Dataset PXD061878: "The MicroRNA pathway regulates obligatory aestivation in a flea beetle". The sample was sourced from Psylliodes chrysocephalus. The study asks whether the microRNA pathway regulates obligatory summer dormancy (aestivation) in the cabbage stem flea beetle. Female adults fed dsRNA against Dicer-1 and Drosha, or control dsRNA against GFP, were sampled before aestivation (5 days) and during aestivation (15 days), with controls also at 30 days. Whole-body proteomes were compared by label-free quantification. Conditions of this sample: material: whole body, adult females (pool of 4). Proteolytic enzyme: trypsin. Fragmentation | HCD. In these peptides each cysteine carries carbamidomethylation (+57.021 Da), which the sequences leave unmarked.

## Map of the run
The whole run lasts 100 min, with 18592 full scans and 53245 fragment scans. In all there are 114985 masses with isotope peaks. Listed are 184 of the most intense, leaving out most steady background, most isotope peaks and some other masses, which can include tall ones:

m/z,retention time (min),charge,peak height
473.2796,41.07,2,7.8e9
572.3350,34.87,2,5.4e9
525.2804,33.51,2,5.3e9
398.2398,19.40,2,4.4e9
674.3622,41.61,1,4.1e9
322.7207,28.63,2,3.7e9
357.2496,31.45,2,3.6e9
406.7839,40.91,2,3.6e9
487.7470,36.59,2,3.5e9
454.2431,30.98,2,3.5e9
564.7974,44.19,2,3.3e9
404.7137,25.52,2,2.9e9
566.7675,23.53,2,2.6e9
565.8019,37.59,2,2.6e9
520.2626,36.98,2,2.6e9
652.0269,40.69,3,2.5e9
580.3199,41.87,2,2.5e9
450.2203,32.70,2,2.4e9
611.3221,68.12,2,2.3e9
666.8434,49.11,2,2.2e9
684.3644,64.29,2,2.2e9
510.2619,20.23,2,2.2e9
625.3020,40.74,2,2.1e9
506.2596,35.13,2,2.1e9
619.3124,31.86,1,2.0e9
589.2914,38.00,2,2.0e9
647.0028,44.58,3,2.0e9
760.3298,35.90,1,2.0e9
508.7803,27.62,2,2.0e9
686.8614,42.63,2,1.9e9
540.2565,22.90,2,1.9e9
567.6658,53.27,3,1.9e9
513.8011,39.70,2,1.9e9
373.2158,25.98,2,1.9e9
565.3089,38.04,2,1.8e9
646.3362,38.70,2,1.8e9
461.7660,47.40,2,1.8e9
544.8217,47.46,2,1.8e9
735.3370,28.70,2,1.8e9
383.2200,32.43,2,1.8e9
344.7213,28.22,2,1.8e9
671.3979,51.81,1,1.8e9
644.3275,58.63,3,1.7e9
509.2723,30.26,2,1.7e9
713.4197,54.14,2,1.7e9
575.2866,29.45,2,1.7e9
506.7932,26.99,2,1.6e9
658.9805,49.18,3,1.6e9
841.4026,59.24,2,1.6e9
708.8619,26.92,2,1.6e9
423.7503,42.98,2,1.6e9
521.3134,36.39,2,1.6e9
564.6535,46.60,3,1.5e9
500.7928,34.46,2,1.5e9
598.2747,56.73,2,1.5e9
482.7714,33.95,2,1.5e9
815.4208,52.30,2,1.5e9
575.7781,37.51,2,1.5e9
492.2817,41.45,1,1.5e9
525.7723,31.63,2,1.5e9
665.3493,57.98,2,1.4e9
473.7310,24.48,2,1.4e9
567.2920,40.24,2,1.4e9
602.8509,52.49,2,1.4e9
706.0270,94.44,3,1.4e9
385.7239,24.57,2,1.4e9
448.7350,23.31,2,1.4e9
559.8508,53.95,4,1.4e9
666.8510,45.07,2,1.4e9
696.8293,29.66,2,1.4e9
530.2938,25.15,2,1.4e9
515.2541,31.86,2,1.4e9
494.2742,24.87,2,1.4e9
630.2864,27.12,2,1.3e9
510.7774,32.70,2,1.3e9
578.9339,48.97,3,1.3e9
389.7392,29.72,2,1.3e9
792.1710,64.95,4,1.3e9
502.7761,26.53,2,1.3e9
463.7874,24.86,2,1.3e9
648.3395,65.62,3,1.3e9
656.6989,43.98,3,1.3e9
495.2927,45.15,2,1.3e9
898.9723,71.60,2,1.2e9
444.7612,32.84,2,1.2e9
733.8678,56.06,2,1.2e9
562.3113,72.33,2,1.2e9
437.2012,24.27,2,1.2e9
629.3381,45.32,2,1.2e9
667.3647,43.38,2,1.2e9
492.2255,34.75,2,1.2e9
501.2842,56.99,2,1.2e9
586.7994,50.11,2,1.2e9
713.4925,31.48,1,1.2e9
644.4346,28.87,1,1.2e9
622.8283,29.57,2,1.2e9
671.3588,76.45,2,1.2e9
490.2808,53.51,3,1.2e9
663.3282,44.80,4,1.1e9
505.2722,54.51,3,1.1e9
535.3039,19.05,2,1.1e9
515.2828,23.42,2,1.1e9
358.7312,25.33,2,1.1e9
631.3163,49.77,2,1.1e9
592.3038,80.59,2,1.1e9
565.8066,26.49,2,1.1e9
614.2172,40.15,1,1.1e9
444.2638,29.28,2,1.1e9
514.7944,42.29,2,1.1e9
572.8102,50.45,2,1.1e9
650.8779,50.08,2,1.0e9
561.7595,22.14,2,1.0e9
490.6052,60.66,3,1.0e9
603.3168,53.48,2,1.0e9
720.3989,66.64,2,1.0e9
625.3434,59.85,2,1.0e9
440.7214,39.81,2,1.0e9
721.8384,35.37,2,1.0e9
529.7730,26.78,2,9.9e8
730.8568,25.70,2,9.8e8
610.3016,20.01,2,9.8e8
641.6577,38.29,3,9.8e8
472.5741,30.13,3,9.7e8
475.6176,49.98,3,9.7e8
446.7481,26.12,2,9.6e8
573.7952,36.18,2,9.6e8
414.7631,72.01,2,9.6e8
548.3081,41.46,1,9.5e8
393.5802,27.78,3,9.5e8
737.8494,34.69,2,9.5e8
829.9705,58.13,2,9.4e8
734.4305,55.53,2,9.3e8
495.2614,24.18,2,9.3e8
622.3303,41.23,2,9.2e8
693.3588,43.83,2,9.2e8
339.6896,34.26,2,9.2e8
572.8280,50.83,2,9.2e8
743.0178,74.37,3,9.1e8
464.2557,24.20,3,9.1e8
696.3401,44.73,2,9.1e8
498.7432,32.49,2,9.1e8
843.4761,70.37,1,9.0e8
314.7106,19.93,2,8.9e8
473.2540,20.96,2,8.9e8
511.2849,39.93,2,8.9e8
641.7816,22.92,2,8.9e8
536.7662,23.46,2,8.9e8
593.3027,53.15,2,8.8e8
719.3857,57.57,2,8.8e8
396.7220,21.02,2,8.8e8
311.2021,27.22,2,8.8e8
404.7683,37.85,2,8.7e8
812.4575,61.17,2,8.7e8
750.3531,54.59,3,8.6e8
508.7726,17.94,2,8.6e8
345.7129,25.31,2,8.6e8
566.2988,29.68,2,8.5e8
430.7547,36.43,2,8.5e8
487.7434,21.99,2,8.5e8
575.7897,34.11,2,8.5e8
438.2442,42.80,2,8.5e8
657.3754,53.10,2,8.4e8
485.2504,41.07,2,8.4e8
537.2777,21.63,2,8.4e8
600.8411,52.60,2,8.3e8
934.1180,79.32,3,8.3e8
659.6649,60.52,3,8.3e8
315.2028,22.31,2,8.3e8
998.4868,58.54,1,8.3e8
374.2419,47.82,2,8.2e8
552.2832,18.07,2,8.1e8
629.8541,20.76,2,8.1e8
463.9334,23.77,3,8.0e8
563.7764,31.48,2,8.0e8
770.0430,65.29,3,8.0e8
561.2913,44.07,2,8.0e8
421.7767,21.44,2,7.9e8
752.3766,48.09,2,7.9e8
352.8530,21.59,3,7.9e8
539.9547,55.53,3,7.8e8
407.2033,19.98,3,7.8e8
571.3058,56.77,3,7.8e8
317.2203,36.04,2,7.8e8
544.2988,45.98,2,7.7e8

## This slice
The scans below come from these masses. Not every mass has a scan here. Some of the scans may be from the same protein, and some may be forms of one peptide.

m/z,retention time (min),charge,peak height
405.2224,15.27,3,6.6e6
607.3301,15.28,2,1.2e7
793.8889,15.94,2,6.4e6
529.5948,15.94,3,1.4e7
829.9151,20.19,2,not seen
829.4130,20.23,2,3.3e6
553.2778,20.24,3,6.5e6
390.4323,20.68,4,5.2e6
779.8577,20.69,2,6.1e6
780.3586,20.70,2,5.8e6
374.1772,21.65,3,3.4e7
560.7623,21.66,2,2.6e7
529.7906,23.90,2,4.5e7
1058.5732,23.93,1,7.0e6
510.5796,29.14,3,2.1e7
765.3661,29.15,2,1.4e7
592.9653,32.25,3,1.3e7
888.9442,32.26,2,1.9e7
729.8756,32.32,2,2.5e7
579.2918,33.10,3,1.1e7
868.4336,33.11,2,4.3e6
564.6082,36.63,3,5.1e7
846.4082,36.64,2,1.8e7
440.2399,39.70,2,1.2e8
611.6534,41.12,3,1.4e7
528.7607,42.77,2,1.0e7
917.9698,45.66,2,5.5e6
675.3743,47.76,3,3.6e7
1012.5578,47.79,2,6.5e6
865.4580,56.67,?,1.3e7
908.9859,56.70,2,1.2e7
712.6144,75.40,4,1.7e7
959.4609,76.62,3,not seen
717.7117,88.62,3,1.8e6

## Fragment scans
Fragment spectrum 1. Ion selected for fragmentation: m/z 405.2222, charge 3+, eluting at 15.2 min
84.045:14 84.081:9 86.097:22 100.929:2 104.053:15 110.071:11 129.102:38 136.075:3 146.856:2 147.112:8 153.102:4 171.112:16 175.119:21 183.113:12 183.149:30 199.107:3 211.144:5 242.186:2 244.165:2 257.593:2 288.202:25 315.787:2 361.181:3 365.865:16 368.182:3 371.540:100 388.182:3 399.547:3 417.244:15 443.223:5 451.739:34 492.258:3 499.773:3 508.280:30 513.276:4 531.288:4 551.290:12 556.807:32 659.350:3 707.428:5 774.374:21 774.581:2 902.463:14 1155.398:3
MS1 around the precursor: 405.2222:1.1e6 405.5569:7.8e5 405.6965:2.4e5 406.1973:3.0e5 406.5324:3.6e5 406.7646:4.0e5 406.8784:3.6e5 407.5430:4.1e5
Best hit: TPIKDQNEIR
Certainty: confident, 99%
Runners-up: -
Source protein: Titin (PSYICH_LOCUS13344, A0A9P0D1M7)
Peak labels:
y1 +R 175.12
y2 +I 288.20
y3 +E 417.24
y4 +N 531.29
y5 +Q 659.35
y6 +D 774.37
y7 +K 902.46
y7²⁺ 451.74
y8²⁺ +I 508.28
y9²⁺ +P 556.81
y9³⁺ 371.54
b2 +TP 199.11
y4-H2O 513.28
y7-NH3²⁺ 443.22
a2 171.11
parent-NH3³⁺ 399.55
int PI-CO 183.15
int PI 211.14
int IK 242.19
Imm-E-H2O 84.05
Imm-K-NH3 84.08
Imm-L/I 86.10

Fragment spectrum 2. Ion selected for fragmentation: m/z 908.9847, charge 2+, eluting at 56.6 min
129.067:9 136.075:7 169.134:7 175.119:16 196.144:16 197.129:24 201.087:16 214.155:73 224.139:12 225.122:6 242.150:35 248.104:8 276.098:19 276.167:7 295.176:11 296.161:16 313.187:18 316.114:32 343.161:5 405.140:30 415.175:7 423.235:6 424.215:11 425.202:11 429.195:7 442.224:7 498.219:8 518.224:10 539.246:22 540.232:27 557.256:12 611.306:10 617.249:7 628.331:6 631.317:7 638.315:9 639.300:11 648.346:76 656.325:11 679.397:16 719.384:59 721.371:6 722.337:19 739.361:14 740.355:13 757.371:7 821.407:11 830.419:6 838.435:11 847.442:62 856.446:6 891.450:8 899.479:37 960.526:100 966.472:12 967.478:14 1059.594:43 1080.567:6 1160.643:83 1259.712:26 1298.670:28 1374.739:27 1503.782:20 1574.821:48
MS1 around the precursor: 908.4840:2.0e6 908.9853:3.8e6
Best hit: QIAEDVTVLQAPQFTR at M+1
Certainty: confident, 99%
Runners-up: -
Source protein: Titin (PSYICH_LOCUS13344, A0A9P0D1M7)
Peak labels:
y1 +R 175.12
y2 +T 276.17
y3 +F 423.24
y5 +PQ 648.35
y6 +A 719.38
y7 +Q 847.44
y8 +L 960.53
y9 +V 1059.59
y10 +T 1160.64
y11 +V 1259.71
y12 +D 1374.74
y13 +E 1503.78
y14 +A 1574.82
b2 +QI 242.15
b3 +A 313.19
b5 +ED 557.26
b6 +V 656.33
b7 +T 757.37
b8 +V 856.45
y5-NH3 631.32
y7-NH3 830.42
b2-H2O 224.14
b2-NH3 225.12
b3-H2O 295.18
b3-NH3 296.16
b4-H2O 424.22
b4-NH3 425.20
b5-H2O 539.25
b5-NH3 540.23
b6-H2O 638.32
b6-NH3 639.30
b7-H2O 739.36
b8-H2O 838.44
a2 214.16
a6 628.33
parent-H2O²⁺ 899.48
int AE 201.09
int AED 316.11
int IAED 429.20

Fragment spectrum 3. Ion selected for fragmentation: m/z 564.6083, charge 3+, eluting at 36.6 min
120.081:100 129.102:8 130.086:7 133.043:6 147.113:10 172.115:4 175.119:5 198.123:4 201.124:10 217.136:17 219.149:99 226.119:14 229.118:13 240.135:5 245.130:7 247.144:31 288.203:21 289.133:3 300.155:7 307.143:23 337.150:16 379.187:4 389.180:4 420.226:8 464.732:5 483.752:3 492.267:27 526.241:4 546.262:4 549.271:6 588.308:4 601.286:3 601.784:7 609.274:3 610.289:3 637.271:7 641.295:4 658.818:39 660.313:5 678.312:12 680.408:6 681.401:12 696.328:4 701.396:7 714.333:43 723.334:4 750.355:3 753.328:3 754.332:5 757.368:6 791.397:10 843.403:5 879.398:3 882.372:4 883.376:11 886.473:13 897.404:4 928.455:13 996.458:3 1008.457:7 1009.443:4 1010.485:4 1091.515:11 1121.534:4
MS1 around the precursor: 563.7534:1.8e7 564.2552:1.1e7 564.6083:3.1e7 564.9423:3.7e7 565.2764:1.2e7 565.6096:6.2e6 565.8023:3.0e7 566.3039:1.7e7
Best hit: FVEPQYHIEELCK
Certainty: confident, 99%
Runners-up: -
Source protein: Titin (PSYICH_LOCUS13344, A0A9P0D1M7)
Peak labels:
y1 +K 147.11
y2 +C 307.14
y3 +L 420.23
y4 +E 549.27
y5 +E 678.31
y6 +I 791.40
y7 +H 928.46
y7²⁺ 464.73
y8 +Y 1091.52
y8²⁺ 546.26
y9²⁺ +Q 610.29
y10²⁺ +P 658.82
y11²⁺ +E 723.33
b2 +FV 247.14
y1-H2O 129.10
y1-NH3 130.09
y2-H2O 289.13
y9-NH3²⁺ 601.78
y11-H2O²⁺ 714.33
a2 219.15
int PQ-CO 198.12
int VE-CO 201.12
int PQ 226.12
int VE 229.12
int PQY 389.18
int PQYH 526.24
Imm-F 120.08
Imm-C(cam) 133.04

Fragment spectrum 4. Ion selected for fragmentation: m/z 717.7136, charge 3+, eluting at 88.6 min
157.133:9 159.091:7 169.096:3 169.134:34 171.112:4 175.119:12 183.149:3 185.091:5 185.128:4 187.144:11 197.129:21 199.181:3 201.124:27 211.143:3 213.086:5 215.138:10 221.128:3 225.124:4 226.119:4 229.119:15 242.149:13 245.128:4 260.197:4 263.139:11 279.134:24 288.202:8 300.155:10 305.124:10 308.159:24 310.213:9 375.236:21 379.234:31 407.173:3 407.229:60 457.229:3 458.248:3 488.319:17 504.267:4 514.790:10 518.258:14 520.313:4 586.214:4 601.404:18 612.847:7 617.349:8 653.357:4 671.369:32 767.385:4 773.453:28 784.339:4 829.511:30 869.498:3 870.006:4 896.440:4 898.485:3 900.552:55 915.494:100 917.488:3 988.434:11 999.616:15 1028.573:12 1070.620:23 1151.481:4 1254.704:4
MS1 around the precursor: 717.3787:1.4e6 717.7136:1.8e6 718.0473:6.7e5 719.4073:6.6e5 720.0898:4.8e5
Best hit: IQTYYDFGYVALDILSIR at M+1
Certainty: confident, 99%
Runners-up: -
Source protein: Titin (PSYICH_LOCUS13344, A0A9P0D1M7)
Peak labels:
y1 +R 175.12
y2 +I 288.20
y3 +S 375.24
y4 +L 488.32
y5 +I 601.40
y7 +LD 829.51
y8 +A 900.55
y9 +V 999.62
b2 +IQ 242.15
b6 784.34
b8 +FG 988.43
b2-NH3 225.12
int ALD 300.16

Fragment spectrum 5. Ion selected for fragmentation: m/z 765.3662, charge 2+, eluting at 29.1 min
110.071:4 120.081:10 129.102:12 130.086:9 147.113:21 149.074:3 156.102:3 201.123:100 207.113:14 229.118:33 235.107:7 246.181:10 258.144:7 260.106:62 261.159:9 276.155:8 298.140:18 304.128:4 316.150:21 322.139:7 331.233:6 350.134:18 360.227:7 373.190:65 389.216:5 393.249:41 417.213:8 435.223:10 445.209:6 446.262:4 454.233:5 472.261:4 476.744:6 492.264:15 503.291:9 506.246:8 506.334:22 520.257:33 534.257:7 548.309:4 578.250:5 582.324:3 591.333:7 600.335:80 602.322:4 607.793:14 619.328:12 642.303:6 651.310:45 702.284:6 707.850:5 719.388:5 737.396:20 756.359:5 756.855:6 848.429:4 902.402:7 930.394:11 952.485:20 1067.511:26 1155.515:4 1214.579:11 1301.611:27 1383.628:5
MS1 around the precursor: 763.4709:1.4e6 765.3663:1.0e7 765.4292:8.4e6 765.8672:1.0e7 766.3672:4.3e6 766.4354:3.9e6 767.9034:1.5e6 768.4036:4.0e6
Best hit: DISFDSQHPGGLEK
Certainty: confident, 99%
Runners-up: -
Source protein: Titin (PSYICH_LOCUS13344, A0A9P0D1M7)
Peak labels:
y1 +K 147.11
y2 +E 276.16
y4 +GL 446.26
y6 +PG 600.34
y7 +H 737.40
y9 +SQ 952.49
y9²⁺ 476.74
y10 +D 1067.51
y10²⁺ 534.26
y11 +F 1214.58
y11²⁺ 607.79
y12 +S 1301.61
y12²⁺ 651.31
y13²⁺ +I 707.85
b2 +DI 229.12
b3 +S 316.15
b5 +FD 578.25
b8 +SQH 930.39
b13 1383.63
y1-H2O 129.10
y1-NH3 130.09
y2-H2O 258.14
y6-H2O 582.32
y7-H2O 719.39
y8-NH3 848.43
y12-H2O²⁺ 642.30
b3-H2O 298.14
b4-H2O 445.21
a2 201.12
a8 902.40
parent-H2O²⁺ 756.36
parent-NH3²⁺ 756.86
int SF-CO 207.11
int SF 235.11
int SFD 350.13
Imm-H 110.07
Imm-F 120.08

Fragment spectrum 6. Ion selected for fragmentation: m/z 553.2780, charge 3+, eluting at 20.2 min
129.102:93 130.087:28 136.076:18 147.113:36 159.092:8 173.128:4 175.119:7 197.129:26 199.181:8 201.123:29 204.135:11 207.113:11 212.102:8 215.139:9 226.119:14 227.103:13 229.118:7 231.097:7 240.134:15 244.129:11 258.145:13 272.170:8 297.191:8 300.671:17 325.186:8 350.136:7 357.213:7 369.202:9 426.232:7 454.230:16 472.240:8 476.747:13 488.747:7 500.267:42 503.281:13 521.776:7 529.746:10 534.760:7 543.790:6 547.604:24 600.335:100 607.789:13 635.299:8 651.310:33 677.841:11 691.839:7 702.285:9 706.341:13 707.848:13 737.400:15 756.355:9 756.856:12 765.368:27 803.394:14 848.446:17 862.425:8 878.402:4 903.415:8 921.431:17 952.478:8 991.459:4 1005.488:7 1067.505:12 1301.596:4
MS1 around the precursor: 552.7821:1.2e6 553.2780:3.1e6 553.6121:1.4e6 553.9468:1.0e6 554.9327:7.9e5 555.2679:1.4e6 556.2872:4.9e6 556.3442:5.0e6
Relative to scan 5, the neutral mass is about 128.09 Da heavier. The peaks in common include that scan's y7, y9, y9²⁺, y10, y11²⁺, y12, y12²⁺ and y13²⁺. Shifted by that mass: that scan's b2 to 357.21 (b3 here), b5 to 706.34 (b6 here).
Best hit: KDISFDSQHPGGLEK
Certainty: confident, 99%
Runners-up: -
Source protein: Titin (PSYICH_LOCUS13344, A0A9P0D1M7)
Peak labels:
y1 +K 147.11
y5 503.28
y6 +P 600.34
y6²⁺ 300.67
y7 +H 737.40
y7²⁺ 369.20
y9 +SQ 952.48
y9²⁺ 476.75
y10 +D 1067.51
y11²⁺ +F 607.79
y12 +S 1301.60
y12²⁺ 651.31
y13²⁺ +I 707.85
y13³⁺ 472.24
y14²⁺ +D 765.37
b2 +KD 244.13
b3 +I 357.21
b6 +SFD 706.34
b8 +SQ 921.43
b9²⁺ +H 529.75
b12²⁺ +PGG 635.30
b13²⁺ +L 691.84
b14²⁺ +E 756.36
y1-H2O 129.10
y1-NH3 130.09
y2-H2O 258.15
y14-NH3²⁺ 756.86
b2-H2O 226.12
b2-NH3 227.10
b4-H2O 426.23
b8-H2O 903.42
parent-NH3³⁺ 547.60
int IS-CO 173.13
int IS 201.12
int PGG 212.10
int DI 229.12
int PGGL 325.19
int SFD 350.14
int PGGLE 454.23

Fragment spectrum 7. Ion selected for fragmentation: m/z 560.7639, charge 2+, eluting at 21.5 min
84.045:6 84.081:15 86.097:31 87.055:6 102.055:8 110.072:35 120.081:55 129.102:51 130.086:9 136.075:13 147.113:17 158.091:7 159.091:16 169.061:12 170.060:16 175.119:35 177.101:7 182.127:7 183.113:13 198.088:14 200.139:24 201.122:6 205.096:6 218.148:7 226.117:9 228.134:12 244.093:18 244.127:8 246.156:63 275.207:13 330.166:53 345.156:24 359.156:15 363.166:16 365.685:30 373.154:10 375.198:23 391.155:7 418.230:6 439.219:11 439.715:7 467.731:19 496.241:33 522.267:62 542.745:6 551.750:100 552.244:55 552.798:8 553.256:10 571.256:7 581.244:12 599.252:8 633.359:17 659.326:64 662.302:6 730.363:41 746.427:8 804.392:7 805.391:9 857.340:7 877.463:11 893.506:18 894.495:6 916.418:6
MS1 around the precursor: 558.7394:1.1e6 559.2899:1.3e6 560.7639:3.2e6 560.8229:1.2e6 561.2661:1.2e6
Best hit: EGGFAHFEAR
Certainty: confident, 99%
Runners-up: -
Source protein: Titin (PSYICH_LOCUS13344, A0A9P0D1M7)
Peak labels:
y1 +R 175.12
y2 +A 246.16
y3 +E 375.20
y4 +F 522.27
y5 +H 659.33
y5²⁺ 330.17
y6 +A 730.36
y6²⁺ 365.69
y7²⁺ +F 439.22
y8²⁺ +G 467.73
y9²⁺ +G 496.24
b3 +EGG 244.09
b6 +FAH 599.25
y1-NH3 158.09
b2-H2O 169.06
b4-H2O 373.15
b6-H2O 581.24
a1 102.06
parent-NH3²⁺ 552.24
int GF-CO 177.10
int GF 205.10
Imm-E-H2O 84.05
Imm-H 110.07
Imm-F 120.08

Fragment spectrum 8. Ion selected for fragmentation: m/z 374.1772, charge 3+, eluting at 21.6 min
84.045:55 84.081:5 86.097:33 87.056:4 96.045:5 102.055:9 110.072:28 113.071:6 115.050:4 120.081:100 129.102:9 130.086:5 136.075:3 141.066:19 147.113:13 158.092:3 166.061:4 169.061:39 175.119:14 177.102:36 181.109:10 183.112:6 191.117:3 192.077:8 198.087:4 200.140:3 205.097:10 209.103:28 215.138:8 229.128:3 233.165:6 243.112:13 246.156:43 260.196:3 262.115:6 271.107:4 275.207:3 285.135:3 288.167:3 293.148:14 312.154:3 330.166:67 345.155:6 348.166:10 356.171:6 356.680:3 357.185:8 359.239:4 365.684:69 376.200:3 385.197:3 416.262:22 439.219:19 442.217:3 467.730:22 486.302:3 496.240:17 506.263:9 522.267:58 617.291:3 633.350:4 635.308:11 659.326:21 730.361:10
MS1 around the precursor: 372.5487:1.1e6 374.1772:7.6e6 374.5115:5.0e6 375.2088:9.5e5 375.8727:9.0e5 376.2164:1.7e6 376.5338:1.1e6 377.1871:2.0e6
Same neutral mass as scan 7, in a different charge state and at about the same time. Shared peaks include that scan's y4, y5, y5²⁺, y6, y6²⁺, y7²⁺, y8²⁺ and y9²⁺.
Best hit: EGGFAHFEAR
Certainty: confident, 99%
Runners-up: -
Source protein: Titin (PSYICH_LOCUS13344, A0A9P0D1M7)
Peak labels:
y1 +R 175.12
y2 +A 246.16
y4 +FE 522.27
y5 +H 659.33
y5²⁺ 330.17
y6 +A 730.36
y6²⁺ 365.68
y7²⁺ +F 439.22
y7³⁺ 293.15
y8²⁺ +G 467.73
y8³⁺ 312.15
y9²⁺ +G 496.24
y1-NH3 158.09
y2-NH3 229.13
y3-H2O 357.19
y6-H2O²⁺ 356.68
b2-H2O 169.06
a1 102.06
int GG-CO 87.06
int GG 115.05
int GF-CO 177.10
int AH-CO 181.11
int GF 205.10
int AH 209.10
int HF 285.14
int FAH 356.17
Imm-E-H2O 84.05
Imm-H 110.07
Imm-F 120.08

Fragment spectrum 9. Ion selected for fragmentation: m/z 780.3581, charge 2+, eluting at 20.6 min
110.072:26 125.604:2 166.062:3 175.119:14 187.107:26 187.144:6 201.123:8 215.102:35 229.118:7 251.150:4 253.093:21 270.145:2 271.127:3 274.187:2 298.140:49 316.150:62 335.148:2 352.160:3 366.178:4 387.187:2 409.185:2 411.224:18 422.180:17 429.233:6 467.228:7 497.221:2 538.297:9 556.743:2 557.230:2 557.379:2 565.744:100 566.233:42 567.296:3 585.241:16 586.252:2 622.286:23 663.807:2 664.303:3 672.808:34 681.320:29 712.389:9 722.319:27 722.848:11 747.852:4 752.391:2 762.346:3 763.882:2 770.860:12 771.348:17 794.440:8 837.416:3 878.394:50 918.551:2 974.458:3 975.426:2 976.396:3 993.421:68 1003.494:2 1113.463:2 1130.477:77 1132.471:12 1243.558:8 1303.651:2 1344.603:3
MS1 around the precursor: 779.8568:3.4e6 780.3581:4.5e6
Best hit: DVTIHDVGHYSCR at M+1
Certainty: confident, 99%
Runners-up: -
Source protein: Titin (PSYICH_LOCUS13344, A0A9P0D1M7)
Peak labels:
y1 +R 175.12
y2 +C 335.15
y3 +S 422.18
y4 +Y 585.24
y7 +VGH 878.39
y8 +D 993.42
y9 +H 1130.48
y9²⁺ 565.74
y10 +I 1243.56
y10²⁺ 622.29
y11 +T 1344.60
y11²⁺ 672.81
b2 +DV 215.10
b3 +T 316.15
b4 +I 429.23
b6 +HD 681.32
b8 +VG 837.42
b9 +H 974.46
y8-NH3 976.40
y9-NH3 1113.46
y9-H2O²⁺ 556.74
y9-NH3²⁺ 557.23
y11-H2O²⁺ 663.81
y11-NH3²⁺ 664.30
b3-H2O 298.14
b4-H2O 411.22
a2 187.11
parent-H2O²⁺ 770.86
parent-NH3²⁺ 771.35
int VT 201.12
int IH 251.15
int HD 253.09
int HDV 352.16
int IHD 366.18
int HDVG 409.19
Imm-H 110.07

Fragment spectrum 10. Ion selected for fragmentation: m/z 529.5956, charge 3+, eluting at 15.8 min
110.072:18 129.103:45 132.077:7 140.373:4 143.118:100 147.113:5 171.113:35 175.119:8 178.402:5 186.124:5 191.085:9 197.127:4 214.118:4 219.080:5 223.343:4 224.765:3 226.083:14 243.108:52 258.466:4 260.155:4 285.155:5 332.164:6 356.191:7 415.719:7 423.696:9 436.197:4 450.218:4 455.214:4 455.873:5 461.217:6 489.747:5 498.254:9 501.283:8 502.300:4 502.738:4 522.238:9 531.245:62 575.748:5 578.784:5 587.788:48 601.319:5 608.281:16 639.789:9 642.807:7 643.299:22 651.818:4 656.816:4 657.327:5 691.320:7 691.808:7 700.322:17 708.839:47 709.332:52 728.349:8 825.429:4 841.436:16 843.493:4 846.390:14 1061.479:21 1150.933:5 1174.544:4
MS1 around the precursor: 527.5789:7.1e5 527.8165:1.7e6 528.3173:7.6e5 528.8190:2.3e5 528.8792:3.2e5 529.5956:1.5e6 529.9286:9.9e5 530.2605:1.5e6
Best hit: AVNQLGSAHTSSCVR
Certainty: confident, 99%
Runners-up: -
Source protein: Titin (PSYICH_LOCUS13344, A0A9P0D1M7)
Peak labels:
y1 +R 175.12
y5 608.28
y6 +T 709.33
y7 +H 846.39
y7²⁺ 423.70
y9²⁺ +SA 502.74
y10 +G 1061.48
y10²⁺ 531.25
y11²⁺ +L 587.79
y12²⁺ +Q 651.82
y13²⁺ +N 708.84
b2 +AV 171.11
b3 +N 285.16
y6-H2O 691.32
y8-H2O²⁺ 450.22
y10-H2O²⁺ 522.24
y11-H2O²⁺ 578.78
y12-H2O²⁺ 642.81
y12-NH3²⁺ 643.30
y13-NH3²⁺ 700.32
a2 143.12
int VN-CO 186.12
int VN 214.12
int NQ 243.11
int NQL 356.19
Imm-H 110.07

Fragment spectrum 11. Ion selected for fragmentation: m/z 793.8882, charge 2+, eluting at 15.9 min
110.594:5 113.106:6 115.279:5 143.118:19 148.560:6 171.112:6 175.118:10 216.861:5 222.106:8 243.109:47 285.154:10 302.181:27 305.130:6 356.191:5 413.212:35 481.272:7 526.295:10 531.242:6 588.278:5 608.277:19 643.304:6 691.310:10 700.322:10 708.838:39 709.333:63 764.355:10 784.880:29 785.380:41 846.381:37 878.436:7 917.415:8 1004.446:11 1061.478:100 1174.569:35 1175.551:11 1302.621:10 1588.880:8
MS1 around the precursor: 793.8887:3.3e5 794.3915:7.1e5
The same neutral mass as scan 10, at another charge and at about the same time. Shared peaks include scan 10's b3, y1, y5, y6, y7, y10, y10²⁺ and y13²⁺.
Best hit: AVNQLGSAHTSSCVR
Certainty: confident, 99%
Runners-up: -
Source protein: Titin (PSYICH_LOCUS13344, A0A9P0D1M7)
Peak labels:
y1 +R 175.12
y5 608.28
y6 +T 709.33
y7 +H 846.38
y8 +A 917.42
y9 +S 1004.45
y10 +G 1061.48
y10²⁺ 531.24
y11 +L 1174.57
y12 +Q 1302.62
y13²⁺ +N 708.84
b2 +AV 171.11
b3 +N 285.15
b4 +Q 413.21
b5 +L 526.30
b9 878.44
y6-H2O 691.31
y12-NH3²⁺ 643.30
y13-NH3²⁺ 700.32
a2 143.12
parent-H2O²⁺ 784.88
parent-NH3²⁺ 785.38
int NQ 243.11
int NQL 356.19

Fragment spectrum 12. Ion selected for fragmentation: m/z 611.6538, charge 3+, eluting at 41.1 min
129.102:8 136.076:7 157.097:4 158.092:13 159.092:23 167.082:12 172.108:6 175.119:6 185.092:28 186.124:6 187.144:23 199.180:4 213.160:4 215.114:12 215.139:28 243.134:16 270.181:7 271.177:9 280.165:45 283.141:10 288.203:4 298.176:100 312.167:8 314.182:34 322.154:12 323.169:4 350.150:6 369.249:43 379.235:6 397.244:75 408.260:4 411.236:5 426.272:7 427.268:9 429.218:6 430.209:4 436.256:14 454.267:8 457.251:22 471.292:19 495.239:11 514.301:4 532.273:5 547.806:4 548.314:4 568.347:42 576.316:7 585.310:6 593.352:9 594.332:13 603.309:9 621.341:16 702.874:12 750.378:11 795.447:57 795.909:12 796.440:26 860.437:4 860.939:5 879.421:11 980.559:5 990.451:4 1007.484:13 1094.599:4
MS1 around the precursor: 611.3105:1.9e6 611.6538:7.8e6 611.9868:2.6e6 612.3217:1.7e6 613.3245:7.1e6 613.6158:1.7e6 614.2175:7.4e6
Best hit: IEWYFNGKPIQPANR
Certainty: confident, 99%
Runners-up: -
Source protein: Titin (PSYICH_LOCUS13344, A0A9P0D1M7)
Peak labels:
y1 +R 175.12
y4 +PAN 457.25
y5 +Q 585.31
y7 +PI 795.45
y9 +GK 980.56
y10 +N 1094.60
y10²⁺ 547.81
y11²⁺ +F 621.34
y12²⁺ +Y 702.87
y13²⁺ +W 795.91
y14²⁺ +E 860.44
b2 +IE 243.13
b3 +W 429.22
y1-NH3 158.09
a2 215.14
int PAN 283.14
int PIQP 436.26
Imm-Y 136.08
Imm-W 159.09
y14²⁺ 13C 860.94
Likely interfering peptide: TLQEFADEIR [z=2] - y2 288.20, y4 532.27, y5 603.31, y6 750.38, y7 879.42, y8 1007.48

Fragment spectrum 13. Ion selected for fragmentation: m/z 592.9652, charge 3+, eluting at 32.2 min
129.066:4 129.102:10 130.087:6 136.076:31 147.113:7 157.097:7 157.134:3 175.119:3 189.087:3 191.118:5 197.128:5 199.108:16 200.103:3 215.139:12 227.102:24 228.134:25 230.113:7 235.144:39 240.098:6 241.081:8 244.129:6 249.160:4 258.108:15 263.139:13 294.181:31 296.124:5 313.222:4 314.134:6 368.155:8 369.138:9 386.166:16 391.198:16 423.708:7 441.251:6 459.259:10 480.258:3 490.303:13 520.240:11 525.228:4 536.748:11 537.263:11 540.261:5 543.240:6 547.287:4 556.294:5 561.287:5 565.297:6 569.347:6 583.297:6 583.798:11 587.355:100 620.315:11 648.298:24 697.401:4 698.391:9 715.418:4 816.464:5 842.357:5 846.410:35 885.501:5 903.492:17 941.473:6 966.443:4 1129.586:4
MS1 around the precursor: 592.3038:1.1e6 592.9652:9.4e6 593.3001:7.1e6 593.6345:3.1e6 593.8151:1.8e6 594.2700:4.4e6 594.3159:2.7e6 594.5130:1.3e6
Best hit: YVQEQPESTQPPVFK
Certainty: confident, 99%
Runners-up: -
Source protein: Titin (PSYICH_LOCUS13344, A0A9P0D1M7)
Peak labels:
y1 +K 147.11
y2 +F 294.18
y3²⁺ +V 197.13
y4 +P 490.30
y5 +P 587.36
y6 +Q 715.42
y7 +T 816.46
y8 +S 903.49
y10 +PE 1129.59
y10²⁺ 565.30
b2 +YV 263.14
b3 +Q 391.20
b4 +E 520.24
b5 +Q 648.30
y1-H2O 129.10
y1-NH3 130.09
y6-NH3 698.39
y10-H2O²⁺ 556.29
a2 235.14
int ST 189.09
int PE-CO 199.11
int PE 227.10
int VQ 228.13
int TQ 230.11
int QE-H2O 240.10
int QE 258.11
int PES-H2O 296.12
int PES 314.13
int QEQ-H2O 368.16
int QEQ 386.17
int PPVF 441.25
int PESTQ 543.24
Imm-Y 136.08

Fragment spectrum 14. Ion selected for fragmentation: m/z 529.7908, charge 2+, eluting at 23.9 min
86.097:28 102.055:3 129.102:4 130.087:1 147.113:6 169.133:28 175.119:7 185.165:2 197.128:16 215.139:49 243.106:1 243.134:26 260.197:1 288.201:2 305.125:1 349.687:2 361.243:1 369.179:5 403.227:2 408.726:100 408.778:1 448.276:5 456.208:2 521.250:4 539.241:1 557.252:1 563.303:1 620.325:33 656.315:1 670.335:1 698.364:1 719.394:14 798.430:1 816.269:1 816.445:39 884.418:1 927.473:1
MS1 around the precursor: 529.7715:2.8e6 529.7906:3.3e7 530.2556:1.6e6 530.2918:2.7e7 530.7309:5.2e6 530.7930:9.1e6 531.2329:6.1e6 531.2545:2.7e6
Best hit: LEPVGDSTLK
Certainty: confident, 99%
Runners-up: -
Source protein: Titin (PSYICH_LOCUS13344, A0A9P0D1M7)
Peak labels:
y1 +K 147.11
y2 +L 260.20
y3 +T 361.24
y4 +S 448.28
y5 +D 563.30
y6 +G 620.33
y7 +V 719.39
y8 +P 816.45
y8²⁺ 408.73
b2 +LE 243.13
y1-H2O 129.10
y1-NH3 130.09
y8-H2O 798.43
y9-H2O 927.47
a2 215.14
int PV-CO 169.13
int PV 197.13
int PVGD 369.18
int PVGDS 456.21
int PVGDST 557.25
Imm-L/I 86.10
Imm-E 102.06

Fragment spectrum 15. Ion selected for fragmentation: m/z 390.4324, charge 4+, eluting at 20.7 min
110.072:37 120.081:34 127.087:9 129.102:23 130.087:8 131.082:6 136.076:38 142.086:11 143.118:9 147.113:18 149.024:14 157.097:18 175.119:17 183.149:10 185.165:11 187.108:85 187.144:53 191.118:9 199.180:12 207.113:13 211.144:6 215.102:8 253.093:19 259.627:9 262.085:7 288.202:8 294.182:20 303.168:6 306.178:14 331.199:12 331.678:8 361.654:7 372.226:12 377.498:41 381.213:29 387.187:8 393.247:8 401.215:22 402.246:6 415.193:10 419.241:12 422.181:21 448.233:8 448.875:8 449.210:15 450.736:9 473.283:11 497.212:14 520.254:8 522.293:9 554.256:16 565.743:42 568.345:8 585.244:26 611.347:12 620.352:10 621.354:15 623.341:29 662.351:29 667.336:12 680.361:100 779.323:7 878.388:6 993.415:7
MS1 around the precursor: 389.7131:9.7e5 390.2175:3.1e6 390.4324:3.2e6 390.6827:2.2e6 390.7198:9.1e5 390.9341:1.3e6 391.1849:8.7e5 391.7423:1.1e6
Best hit: DVTIHDVGHYSCR
Certainty: confident, 99%
Runners-up: -
Source protein: Titin (PSYICH_LOCUS13344, A0A9P0D1M7)
Peak labels:
y1 +R 175.12
y3 +SC 422.18
y4 +Y 585.24
y5²⁺ +H 361.65
y6 +G 779.32
y7 +V 878.39
y8 +D 993.42
y8²⁺ 497.21
y9²⁺ +H 565.74
y9³⁺ 377.50
y10³⁺ +I 415.19
y11³⁺ +T 448.88
b2 +DV 215.10
a2 187.11
Imm-H 110.07
Imm-Y 136.08
Likely interfering peptide: VGTEVFK [z=2] - y1 147.11, b2 157.10, y2 294.18, b4 387.19, y3 393.25, y4 522.29, y5 623.34, y6 680.36

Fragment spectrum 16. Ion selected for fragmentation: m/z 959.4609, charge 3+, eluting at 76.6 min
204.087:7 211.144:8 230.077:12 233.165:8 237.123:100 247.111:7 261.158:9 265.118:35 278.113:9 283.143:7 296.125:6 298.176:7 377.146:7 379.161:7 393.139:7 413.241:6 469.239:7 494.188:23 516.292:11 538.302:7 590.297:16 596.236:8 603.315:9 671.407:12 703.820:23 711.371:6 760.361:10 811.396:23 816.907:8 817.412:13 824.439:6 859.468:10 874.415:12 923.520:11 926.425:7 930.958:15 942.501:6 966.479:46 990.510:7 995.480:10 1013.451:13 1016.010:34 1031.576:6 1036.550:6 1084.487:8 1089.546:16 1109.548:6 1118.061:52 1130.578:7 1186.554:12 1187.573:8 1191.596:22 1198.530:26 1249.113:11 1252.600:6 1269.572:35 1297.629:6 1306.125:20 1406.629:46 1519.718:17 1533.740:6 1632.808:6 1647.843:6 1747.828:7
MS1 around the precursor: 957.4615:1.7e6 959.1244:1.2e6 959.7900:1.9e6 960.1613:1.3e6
Best hit: TYNDFGFVALDIIHANASDSGEYTVR at M+1
Certainty: confident, 99%
Runners-up: -
Source protein: Titin (PSYICH_LOCUS13344, A0A9P0D1M7)
Peak labels:
y4 538.30
y7 +SGE 811.40
y8 +D 926.43
y9 +S 1013.45
y10 +A 1084.49
y11 +N 1198.53
y12 +A 1269.57
y13 +H 1406.63
y13²⁺ 703.82
y14 +I 1519.72
y14²⁺ 760.36
y15 +I 1632.81
y15²⁺ 816.91
y16 +D 1747.83
y16²⁺ 874.42
y17²⁺ +L 930.96
y18²⁺ +A 966.48
y19²⁺ +V 1016.01
y20²⁺ +F 1089.55
y21²⁺ +G 1118.06
y22²⁺ +F 1191.60
y23²⁺ +D 1249.11
y24²⁺ +N 1306.13
b2 +TY 265.12
b3 +N 379.16
b4 +D 494.19
y21-NH3²⁺ 1109.55
b2-H2O 247.11
a2 237.12
int ND 230.08
int YN 278.11
int NDF 377.15
int YND 393.14
int ALDI 413.24
y15²⁺ 13C 817.41

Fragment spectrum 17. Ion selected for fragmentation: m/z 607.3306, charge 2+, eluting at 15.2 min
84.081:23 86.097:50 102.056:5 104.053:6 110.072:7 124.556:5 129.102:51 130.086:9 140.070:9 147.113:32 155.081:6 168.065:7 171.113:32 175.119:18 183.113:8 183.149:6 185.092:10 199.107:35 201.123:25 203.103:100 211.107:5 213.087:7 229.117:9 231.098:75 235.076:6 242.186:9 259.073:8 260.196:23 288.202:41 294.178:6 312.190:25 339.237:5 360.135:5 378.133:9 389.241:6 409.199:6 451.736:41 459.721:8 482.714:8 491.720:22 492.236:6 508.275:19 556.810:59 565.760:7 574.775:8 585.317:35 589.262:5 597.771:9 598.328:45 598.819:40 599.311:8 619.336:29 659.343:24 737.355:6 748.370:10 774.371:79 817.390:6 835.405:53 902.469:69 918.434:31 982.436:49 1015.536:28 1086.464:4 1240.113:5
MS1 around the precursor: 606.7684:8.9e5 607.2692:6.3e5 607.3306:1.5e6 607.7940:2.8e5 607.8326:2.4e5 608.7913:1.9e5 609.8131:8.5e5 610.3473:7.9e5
Same neutral mass as scan 1, in a different charge state and at about the same time. Shared peaks include that scan's y1, y2, y5, y6, y7, y7²⁺, y8²⁺ and y9²⁺.
Best hit: TPIKDQNEIR
Certainty: confident, 99%
Runners-up: -
Source protein: Titin (PSYICH_LOCUS13344, A0A9P0D1M7)
Peak labels:
y1 +R 175.12
y2 +I 288.20
y5 +QNE 659.34
y6 +D 774.37
y7 +K 902.47
y7²⁺ 451.74
y8 +I 1015.54
y8²⁺ 508.28
y9²⁺ +P 556.81
b2 +TP 199.11
b3 +I 312.19
b3-H2O 294.18
a2 171.11
parent-H2O²⁺ 598.33
parent-NH3²⁺ 598.82
int IK 242.19
int PIK 339.24
Imm-K-NH3 84.08
Imm-L/I 86.10
Imm-E 102.06

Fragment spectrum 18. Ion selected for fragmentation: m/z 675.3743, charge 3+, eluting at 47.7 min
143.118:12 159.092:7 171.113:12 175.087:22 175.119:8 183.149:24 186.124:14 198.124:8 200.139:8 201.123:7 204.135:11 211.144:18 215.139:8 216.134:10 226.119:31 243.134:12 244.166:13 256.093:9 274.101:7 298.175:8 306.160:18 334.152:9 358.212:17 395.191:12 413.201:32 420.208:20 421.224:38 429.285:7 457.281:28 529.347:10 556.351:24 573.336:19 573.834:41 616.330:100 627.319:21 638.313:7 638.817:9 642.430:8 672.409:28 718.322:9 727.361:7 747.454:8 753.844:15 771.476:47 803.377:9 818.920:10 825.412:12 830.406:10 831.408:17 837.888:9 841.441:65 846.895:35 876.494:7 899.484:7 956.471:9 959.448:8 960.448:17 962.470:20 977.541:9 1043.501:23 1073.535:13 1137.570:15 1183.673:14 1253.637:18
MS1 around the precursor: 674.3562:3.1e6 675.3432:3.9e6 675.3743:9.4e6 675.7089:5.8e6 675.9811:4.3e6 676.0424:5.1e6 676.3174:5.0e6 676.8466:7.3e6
Best hit: SKPIFVVPLSDPQPVSEGK
Certainty: confident, 99%
Runners-up: -
Source protein: Titin (PSYICH_LOCUS13344, A0A9P0D1M7)
Peak labels:
y2 +GK 204.14
y4 +SE 420.21
y6 +PV 616.33
y8 +PQ 841.44
y8²⁺ 421.22
y9 +D 956.47
y10 +S 1043.50
y12 +PL 1253.64
y12²⁺ 627.32
b2 +SK 216.13
b5 +PIF 573.34
b6 +V 672.41
b7 +V 771.48
b11 1183.67
y2-H2O 186.12
y7-NH3 727.36
b2-H2O 198.12
int SEG-H2O 256.09
int SEG 274.10
int PLS 298.18
int PIF 358.21
int PLSD 413.20
int PIFV 457.28
int PIFVV 556.35
int PLSDPQ 638.31

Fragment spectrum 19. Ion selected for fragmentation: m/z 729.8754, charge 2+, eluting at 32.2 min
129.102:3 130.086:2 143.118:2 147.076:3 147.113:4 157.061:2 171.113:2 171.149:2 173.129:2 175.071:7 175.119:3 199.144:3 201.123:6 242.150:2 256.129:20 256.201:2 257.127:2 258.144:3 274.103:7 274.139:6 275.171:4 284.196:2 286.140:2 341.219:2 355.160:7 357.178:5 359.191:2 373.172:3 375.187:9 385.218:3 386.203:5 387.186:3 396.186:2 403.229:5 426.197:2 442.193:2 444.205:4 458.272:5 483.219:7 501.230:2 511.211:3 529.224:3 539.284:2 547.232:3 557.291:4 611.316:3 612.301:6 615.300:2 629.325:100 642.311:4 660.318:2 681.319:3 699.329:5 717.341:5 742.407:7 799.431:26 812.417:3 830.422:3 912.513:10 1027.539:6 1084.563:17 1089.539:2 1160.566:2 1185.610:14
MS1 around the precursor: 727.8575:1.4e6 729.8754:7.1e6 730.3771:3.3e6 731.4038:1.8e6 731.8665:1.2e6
Best hit: SSVTGDLGIPEQQK
Certainty: confident, 99%
Runners-up: -
Source protein: Titin (PSYICH_LOCUS13344, A0A9P0D1M7)
Peak labels:
y1 +K 147.11
y2 +Q 275.17
y3 +Q 403.23
y5 +PE 629.33
y6 +I 742.41
y7 +G 799.43
y8 +L 912.51
y9 +D 1027.54
y10 +G 1084.56
y11 +T 1185.61
b2 +SS 175.07
b3 +V 274.14
b4 +T 375.19
b6 +GD 547.23
b7 +L 660.32
b8 +G 717.34
b9 +I 830.42
y1-H2O 129.10
y1-NH3 130.09
y2-NH3 258.14
y3-H2O 385.22
y3-NH3 386.20
y5-H2O 611.32
y5-NH3 612.30
b2-H2O 157.06
b3-H2O 256.13
b4-H2O 357.18
b6-H2O 529.22
b7-H2O 642.31
b8-H2O 699.33
b9-H2O 812.42
a2 147.08
int LG-CO 143.12
int LG 171.11
int VT-CO 173.13
int VT 201.12
int TGD 274.10
int LGI 284.20
int GDL 286.14
int PEQ 355.16
int VTGD 373.17
int TGDL 387.19
int PEQQ 483.22

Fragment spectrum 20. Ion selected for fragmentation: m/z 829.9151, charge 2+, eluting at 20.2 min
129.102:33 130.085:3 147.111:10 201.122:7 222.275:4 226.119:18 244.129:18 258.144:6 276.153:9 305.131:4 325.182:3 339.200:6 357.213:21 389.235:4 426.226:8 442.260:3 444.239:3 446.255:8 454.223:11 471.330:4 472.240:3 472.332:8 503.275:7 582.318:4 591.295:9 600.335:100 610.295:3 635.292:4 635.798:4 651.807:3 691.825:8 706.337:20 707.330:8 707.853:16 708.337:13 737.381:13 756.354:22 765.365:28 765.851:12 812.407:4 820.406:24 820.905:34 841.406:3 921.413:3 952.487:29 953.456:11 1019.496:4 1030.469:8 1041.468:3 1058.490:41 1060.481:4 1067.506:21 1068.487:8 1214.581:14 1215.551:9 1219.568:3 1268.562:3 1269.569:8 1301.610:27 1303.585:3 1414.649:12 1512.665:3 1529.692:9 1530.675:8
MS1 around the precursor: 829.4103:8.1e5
Best hit: KDISFDSQHPGGLEK at M+1
Certainty: confident, 99%
Runners-up: -
Source protein: Titin (PSYICH_LOCUS13344, A0A9P0D1M7)
Peak labels:
y1 +K 147.11
y2 +E 276.15
y3 +L 389.24
y4 +G 446.26
y5 +G 503.28
y6 +P 600.34
y7 +H 737.38
y9 +SQ 952.49
y10 +D 1067.51
y11 +F 1214.58
y12 +S 1301.61
y13²⁺ +I 707.85
y14 +D 1529.69
y14²⁺ 765.37
b2 +KD 244.13
b3 +I 357.21
b4 +S 444.24
b6 +FD 706.34
b8 +SQ 921.41
b9 +H 1058.49
b12 +PGG 1269.57
b12²⁺ 635.29
b13²⁺ +L 691.83
b14²⁺ +E 756.35
y1-H2O 129.10
y1-NH3 130.09
y2-H2O 258.14
y6-H2O 582.32
y14-NH3 1512.67
b2-H2O 226.12
b3-H2O 339.20
b4-H2O 426.23
b9-NH3 1041.47
parent-H2O²⁺ 820.41
parent-NH3²⁺ 820.91
int IS 201.12
int PGGL 325.18
int PGGLE 454.22
b12²⁺ 13C 635.80

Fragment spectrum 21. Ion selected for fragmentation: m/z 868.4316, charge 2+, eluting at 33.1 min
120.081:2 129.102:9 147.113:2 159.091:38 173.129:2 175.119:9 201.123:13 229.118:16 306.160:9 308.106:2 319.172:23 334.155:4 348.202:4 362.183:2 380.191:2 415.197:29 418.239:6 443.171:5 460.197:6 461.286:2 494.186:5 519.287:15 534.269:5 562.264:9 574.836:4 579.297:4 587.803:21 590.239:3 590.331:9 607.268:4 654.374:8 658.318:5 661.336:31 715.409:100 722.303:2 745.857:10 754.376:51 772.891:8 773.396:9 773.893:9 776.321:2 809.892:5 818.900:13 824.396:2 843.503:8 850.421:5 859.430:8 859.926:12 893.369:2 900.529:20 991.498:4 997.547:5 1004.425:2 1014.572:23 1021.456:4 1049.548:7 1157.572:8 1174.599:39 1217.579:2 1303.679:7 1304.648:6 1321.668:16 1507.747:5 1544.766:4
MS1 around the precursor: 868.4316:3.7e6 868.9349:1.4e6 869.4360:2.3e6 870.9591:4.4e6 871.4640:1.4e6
Best hit: VEWFCNGKPVTVGSR
Certainty: confident, 99%
Runners-up: -
Source protein: Titin (PSYICH_LOCUS13344, A0A9P0D1M7)
Peak labels:
y1 +R 175.12
y3 +GS 319.17
y4 +V 418.24
y5 +T 519.29
y7 +PV 715.41
y8 +K 843.50
y9 +G 900.53
y10 +N 1014.57
y11 +C 1174.60
y11²⁺ 587.80
y12 +F 1321.67
y12²⁺ 661.34
y13 +W 1507.75
y13²⁺ 754.38
y14²⁺ +E 818.90
b2 +VE 229.12
b3 +W 415.20
b4 +F 562.26
b5 +C 722.30
b7 +NG 893.37
b8 +K 1021.46
b10 +PV 1217.58
y10-NH3 997.55
y11-NH3 1157.57
y12-NH3 1304.65
y13-NH3²⁺ 745.86
y14-H2O²⁺ 809.89
b8-NH3 1004.43
a2 201.12
a4 534.27
parent-H2O²⁺ 859.43
parent-NH3²⁺ 859.93
int WF-CO 306.16
int FC 308.11
int WF 334.16
int CNGK 460.20
int WFC 494.19
Imm-F 120.08
Imm-W 159.09

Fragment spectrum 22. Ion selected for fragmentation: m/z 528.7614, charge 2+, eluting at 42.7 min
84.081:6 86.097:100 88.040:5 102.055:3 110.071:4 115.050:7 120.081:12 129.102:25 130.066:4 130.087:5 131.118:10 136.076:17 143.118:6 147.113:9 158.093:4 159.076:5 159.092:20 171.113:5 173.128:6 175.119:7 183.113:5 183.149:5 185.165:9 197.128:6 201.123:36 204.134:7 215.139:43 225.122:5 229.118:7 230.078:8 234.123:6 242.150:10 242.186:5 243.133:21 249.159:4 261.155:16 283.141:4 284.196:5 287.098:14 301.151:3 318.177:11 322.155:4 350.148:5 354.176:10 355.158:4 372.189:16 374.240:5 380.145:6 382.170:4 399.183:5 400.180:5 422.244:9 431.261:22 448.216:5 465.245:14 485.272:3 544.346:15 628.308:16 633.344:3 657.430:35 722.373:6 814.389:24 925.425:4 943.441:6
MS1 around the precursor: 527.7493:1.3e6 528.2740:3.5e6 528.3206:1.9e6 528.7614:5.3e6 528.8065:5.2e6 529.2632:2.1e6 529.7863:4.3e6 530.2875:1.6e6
Compared with scan 12, this peptide measures about 776.43 Da lighter. Recurring here: scan 12's b2. Moved by the same mass: scan 12's y9 to 204.13 (y2 here), y10 to 318.18 (y3 here).
Best hit: IEWYFNGK
Certainty: confident, 99%
Runners-up: -
Source protein: Titin (PSYICH_LOCUS13344, A0A9P0D1M7)
Peak labels:
y1 +K 147.11
y2 +G 204.13
y3 +N 318.18
y4 +F 465.25
y5 +Y 628.31
y6 +W 814.39
b2 +IE 243.13
y1-H2O 129.10
y1-NH3 130.09
y3-NH3 301.15
y4-NH3 448.22
y6-NH3²⁺ 399.18
y7-H2O 925.43
b2-H2O 225.12
a2 215.14
int WY-CO 322.16
int WY 350.15
Imm-K-NH3 84.08
Imm-L/I 86.10
Imm-E 102.06
Imm-F 120.08
Imm-Y 136.08
Imm-W 159.09

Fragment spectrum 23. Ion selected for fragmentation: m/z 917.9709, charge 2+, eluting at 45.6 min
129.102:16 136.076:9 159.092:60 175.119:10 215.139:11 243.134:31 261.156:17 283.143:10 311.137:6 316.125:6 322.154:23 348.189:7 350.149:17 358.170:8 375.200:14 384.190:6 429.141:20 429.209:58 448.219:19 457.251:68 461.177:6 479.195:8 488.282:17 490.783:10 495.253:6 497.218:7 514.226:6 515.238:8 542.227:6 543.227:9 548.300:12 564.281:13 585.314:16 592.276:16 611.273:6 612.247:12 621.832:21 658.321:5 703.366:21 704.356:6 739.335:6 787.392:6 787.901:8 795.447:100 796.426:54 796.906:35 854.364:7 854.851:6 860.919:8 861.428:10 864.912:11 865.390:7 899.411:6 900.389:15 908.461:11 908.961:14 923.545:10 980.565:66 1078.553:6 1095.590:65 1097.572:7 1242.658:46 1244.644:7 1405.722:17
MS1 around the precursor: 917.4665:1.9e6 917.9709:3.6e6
Best hit: IEWYFN[Deamidated]GKPIQPANR at M+1
Certainty: fairly confident, 90%
Runners-up: -
Source protein: Titin (PSYICH_LOCUS13344, A0A9P0D1M7)
Peak labels:
y1 +R 175.12
y4 +PAN 457.25
y5 +Q 585.31
y7 +PI 795.45
y8 +K 923.55
y9 +G 980.57
y9²⁺ 490.78
y10 +N[Deamidated] 1095.59
y10²⁺ 548.30
y11 +F 1242.66
y11²⁺ 621.83
y12 +Y 1405.72
y12²⁺ 703.37
y14²⁺ +EW 860.92
b2 +IE 243.13
b3 +W 429.21
b4 +Y 592.28
b5 +F 739.34
b6 +N[Deamidated] 854.36
y10-NH3 1078.55
y13-NH3²⁺ 787.90
a2 215.14
a4 564.28
parent-H2O²⁺ 908.46
parent-NH3²⁺ 908.96
int YF-CO 283.14
int YF 311.14
int WY-CO 322.15
int WY 350.15
int FN[Deamidated]GK 448.22
int EWY 479.20
int WYF 497.22
int WYFN[Deamidated] 612.25
Imm-Y 136.08
Imm-W 159.09
y14²⁺ 13C 861.43

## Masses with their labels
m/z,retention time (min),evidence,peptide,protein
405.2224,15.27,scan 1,TPIKDQNEIR,Titin (A0A9P0D1M7)
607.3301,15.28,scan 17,TPIKDQNEIR,Titin (A0A9P0D1M7)
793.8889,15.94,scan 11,AVNQLGSAHTSSCVR,Titin (A0A9P0D1M7)
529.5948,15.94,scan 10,AVNQLGSAHTSSCVR,Titin (A0A9P0D1M7)
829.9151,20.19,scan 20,KDISFDSQHPGGLEK at M+1,Titin (A0A9P0D1M7)
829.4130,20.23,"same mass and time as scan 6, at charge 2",KDISFDSQHPGGLEK,Titin (A0A9P0D1M7)
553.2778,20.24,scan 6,KDISFDSQHPGGLEK,Titin (A0A9P0D1M7)
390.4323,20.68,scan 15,DVTIHDVGHYSCR,Titin (A0A9P0D1M7)
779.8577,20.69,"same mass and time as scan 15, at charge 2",DVTIHDVGHYSCR,Titin (A0A9P0D1M7)
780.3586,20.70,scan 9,DVTIHDVGHYSCR at M+1,Titin (A0A9P0D1M7)
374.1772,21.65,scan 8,EGGFAHFEAR,Titin (A0A9P0D1M7)
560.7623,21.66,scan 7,EGGFAHFEAR,Titin (A0A9P0D1M7)
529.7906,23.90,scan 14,LEPVGDSTLK,Titin (A0A9P0D1M7)
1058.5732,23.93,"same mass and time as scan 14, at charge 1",LEPVGDSTLK,Titin (A0A9P0D1M7)
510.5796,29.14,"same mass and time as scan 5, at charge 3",DISFDSQHPGGLEK,Titin (A0A9P0D1M7)
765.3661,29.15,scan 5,DISFDSQHPGGLEK,Titin (A0A9P0D1M7)
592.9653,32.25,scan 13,YVQEQPESTQPPVFK,Titin (A0A9P0D1M7)
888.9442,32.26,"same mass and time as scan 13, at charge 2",YVQEQPESTQPPVFK,Titin (A0A9P0D1M7)
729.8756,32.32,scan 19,SSVTGDLGIPEQQK,Titin (A0A9P0D1M7)
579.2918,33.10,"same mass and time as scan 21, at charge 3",VEWFCNGKPVTVGSR,Titin (A0A9P0D1M7)
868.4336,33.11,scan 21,VEWFCNGKPVTVGSR,Titin (A0A9P0D1M7)
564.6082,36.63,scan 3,FVEPQYHIEELCK,Titin (A0A9P0D1M7)
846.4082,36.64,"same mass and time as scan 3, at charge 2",FVEPQYHIEELCK,Titin (A0A9P0D1M7)
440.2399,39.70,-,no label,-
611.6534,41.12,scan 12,IEWYFNGKPIQPANR,Titin (A0A9P0D1M7)
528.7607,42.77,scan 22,IEWYFNGK,Titin (A0A9P0D1M7)
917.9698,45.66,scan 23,IEWYFN[Deamidated]GKPIQPANR at M+1,Titin (A0A9P0D1M7)
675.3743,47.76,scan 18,SKPIFVVPLSDPQPVSEGK,Titin (A0A9P0D1M7)
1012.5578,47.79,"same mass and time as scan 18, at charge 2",SKPIFVVPLSDPQPVSEGK,Titin (A0A9P0D1M7)
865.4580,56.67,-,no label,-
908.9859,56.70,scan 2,QIAEDVTVLQAPQFTR at M+1,Titin (A0A9P0D1M7)
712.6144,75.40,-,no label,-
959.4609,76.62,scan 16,TYNDFGFVALDIIHANASDSGEYTVR at M+1,Titin (A0A9P0D1M7)
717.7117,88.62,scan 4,IQTYYDFGYVALDILSIR at M+1,Titin (A0A9P0D1M7)

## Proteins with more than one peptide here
- Scans 1, 2, 3, 4, 5, 6, 7, 8, 9, 10, 11, 12, 13, 14, 15, 16, 17, 18, 19, 20, 21, 22 and 23: 17 peptides of Titin (PSYICH_LOCUS13344, A0A9P0D1M7). These scans cover residues 826-839, 858-902, 933-945, 965-979, 1037-1069, 1122-1153, 1171-1185, 1188-1228 and 1260-1275 of its 4818 residues.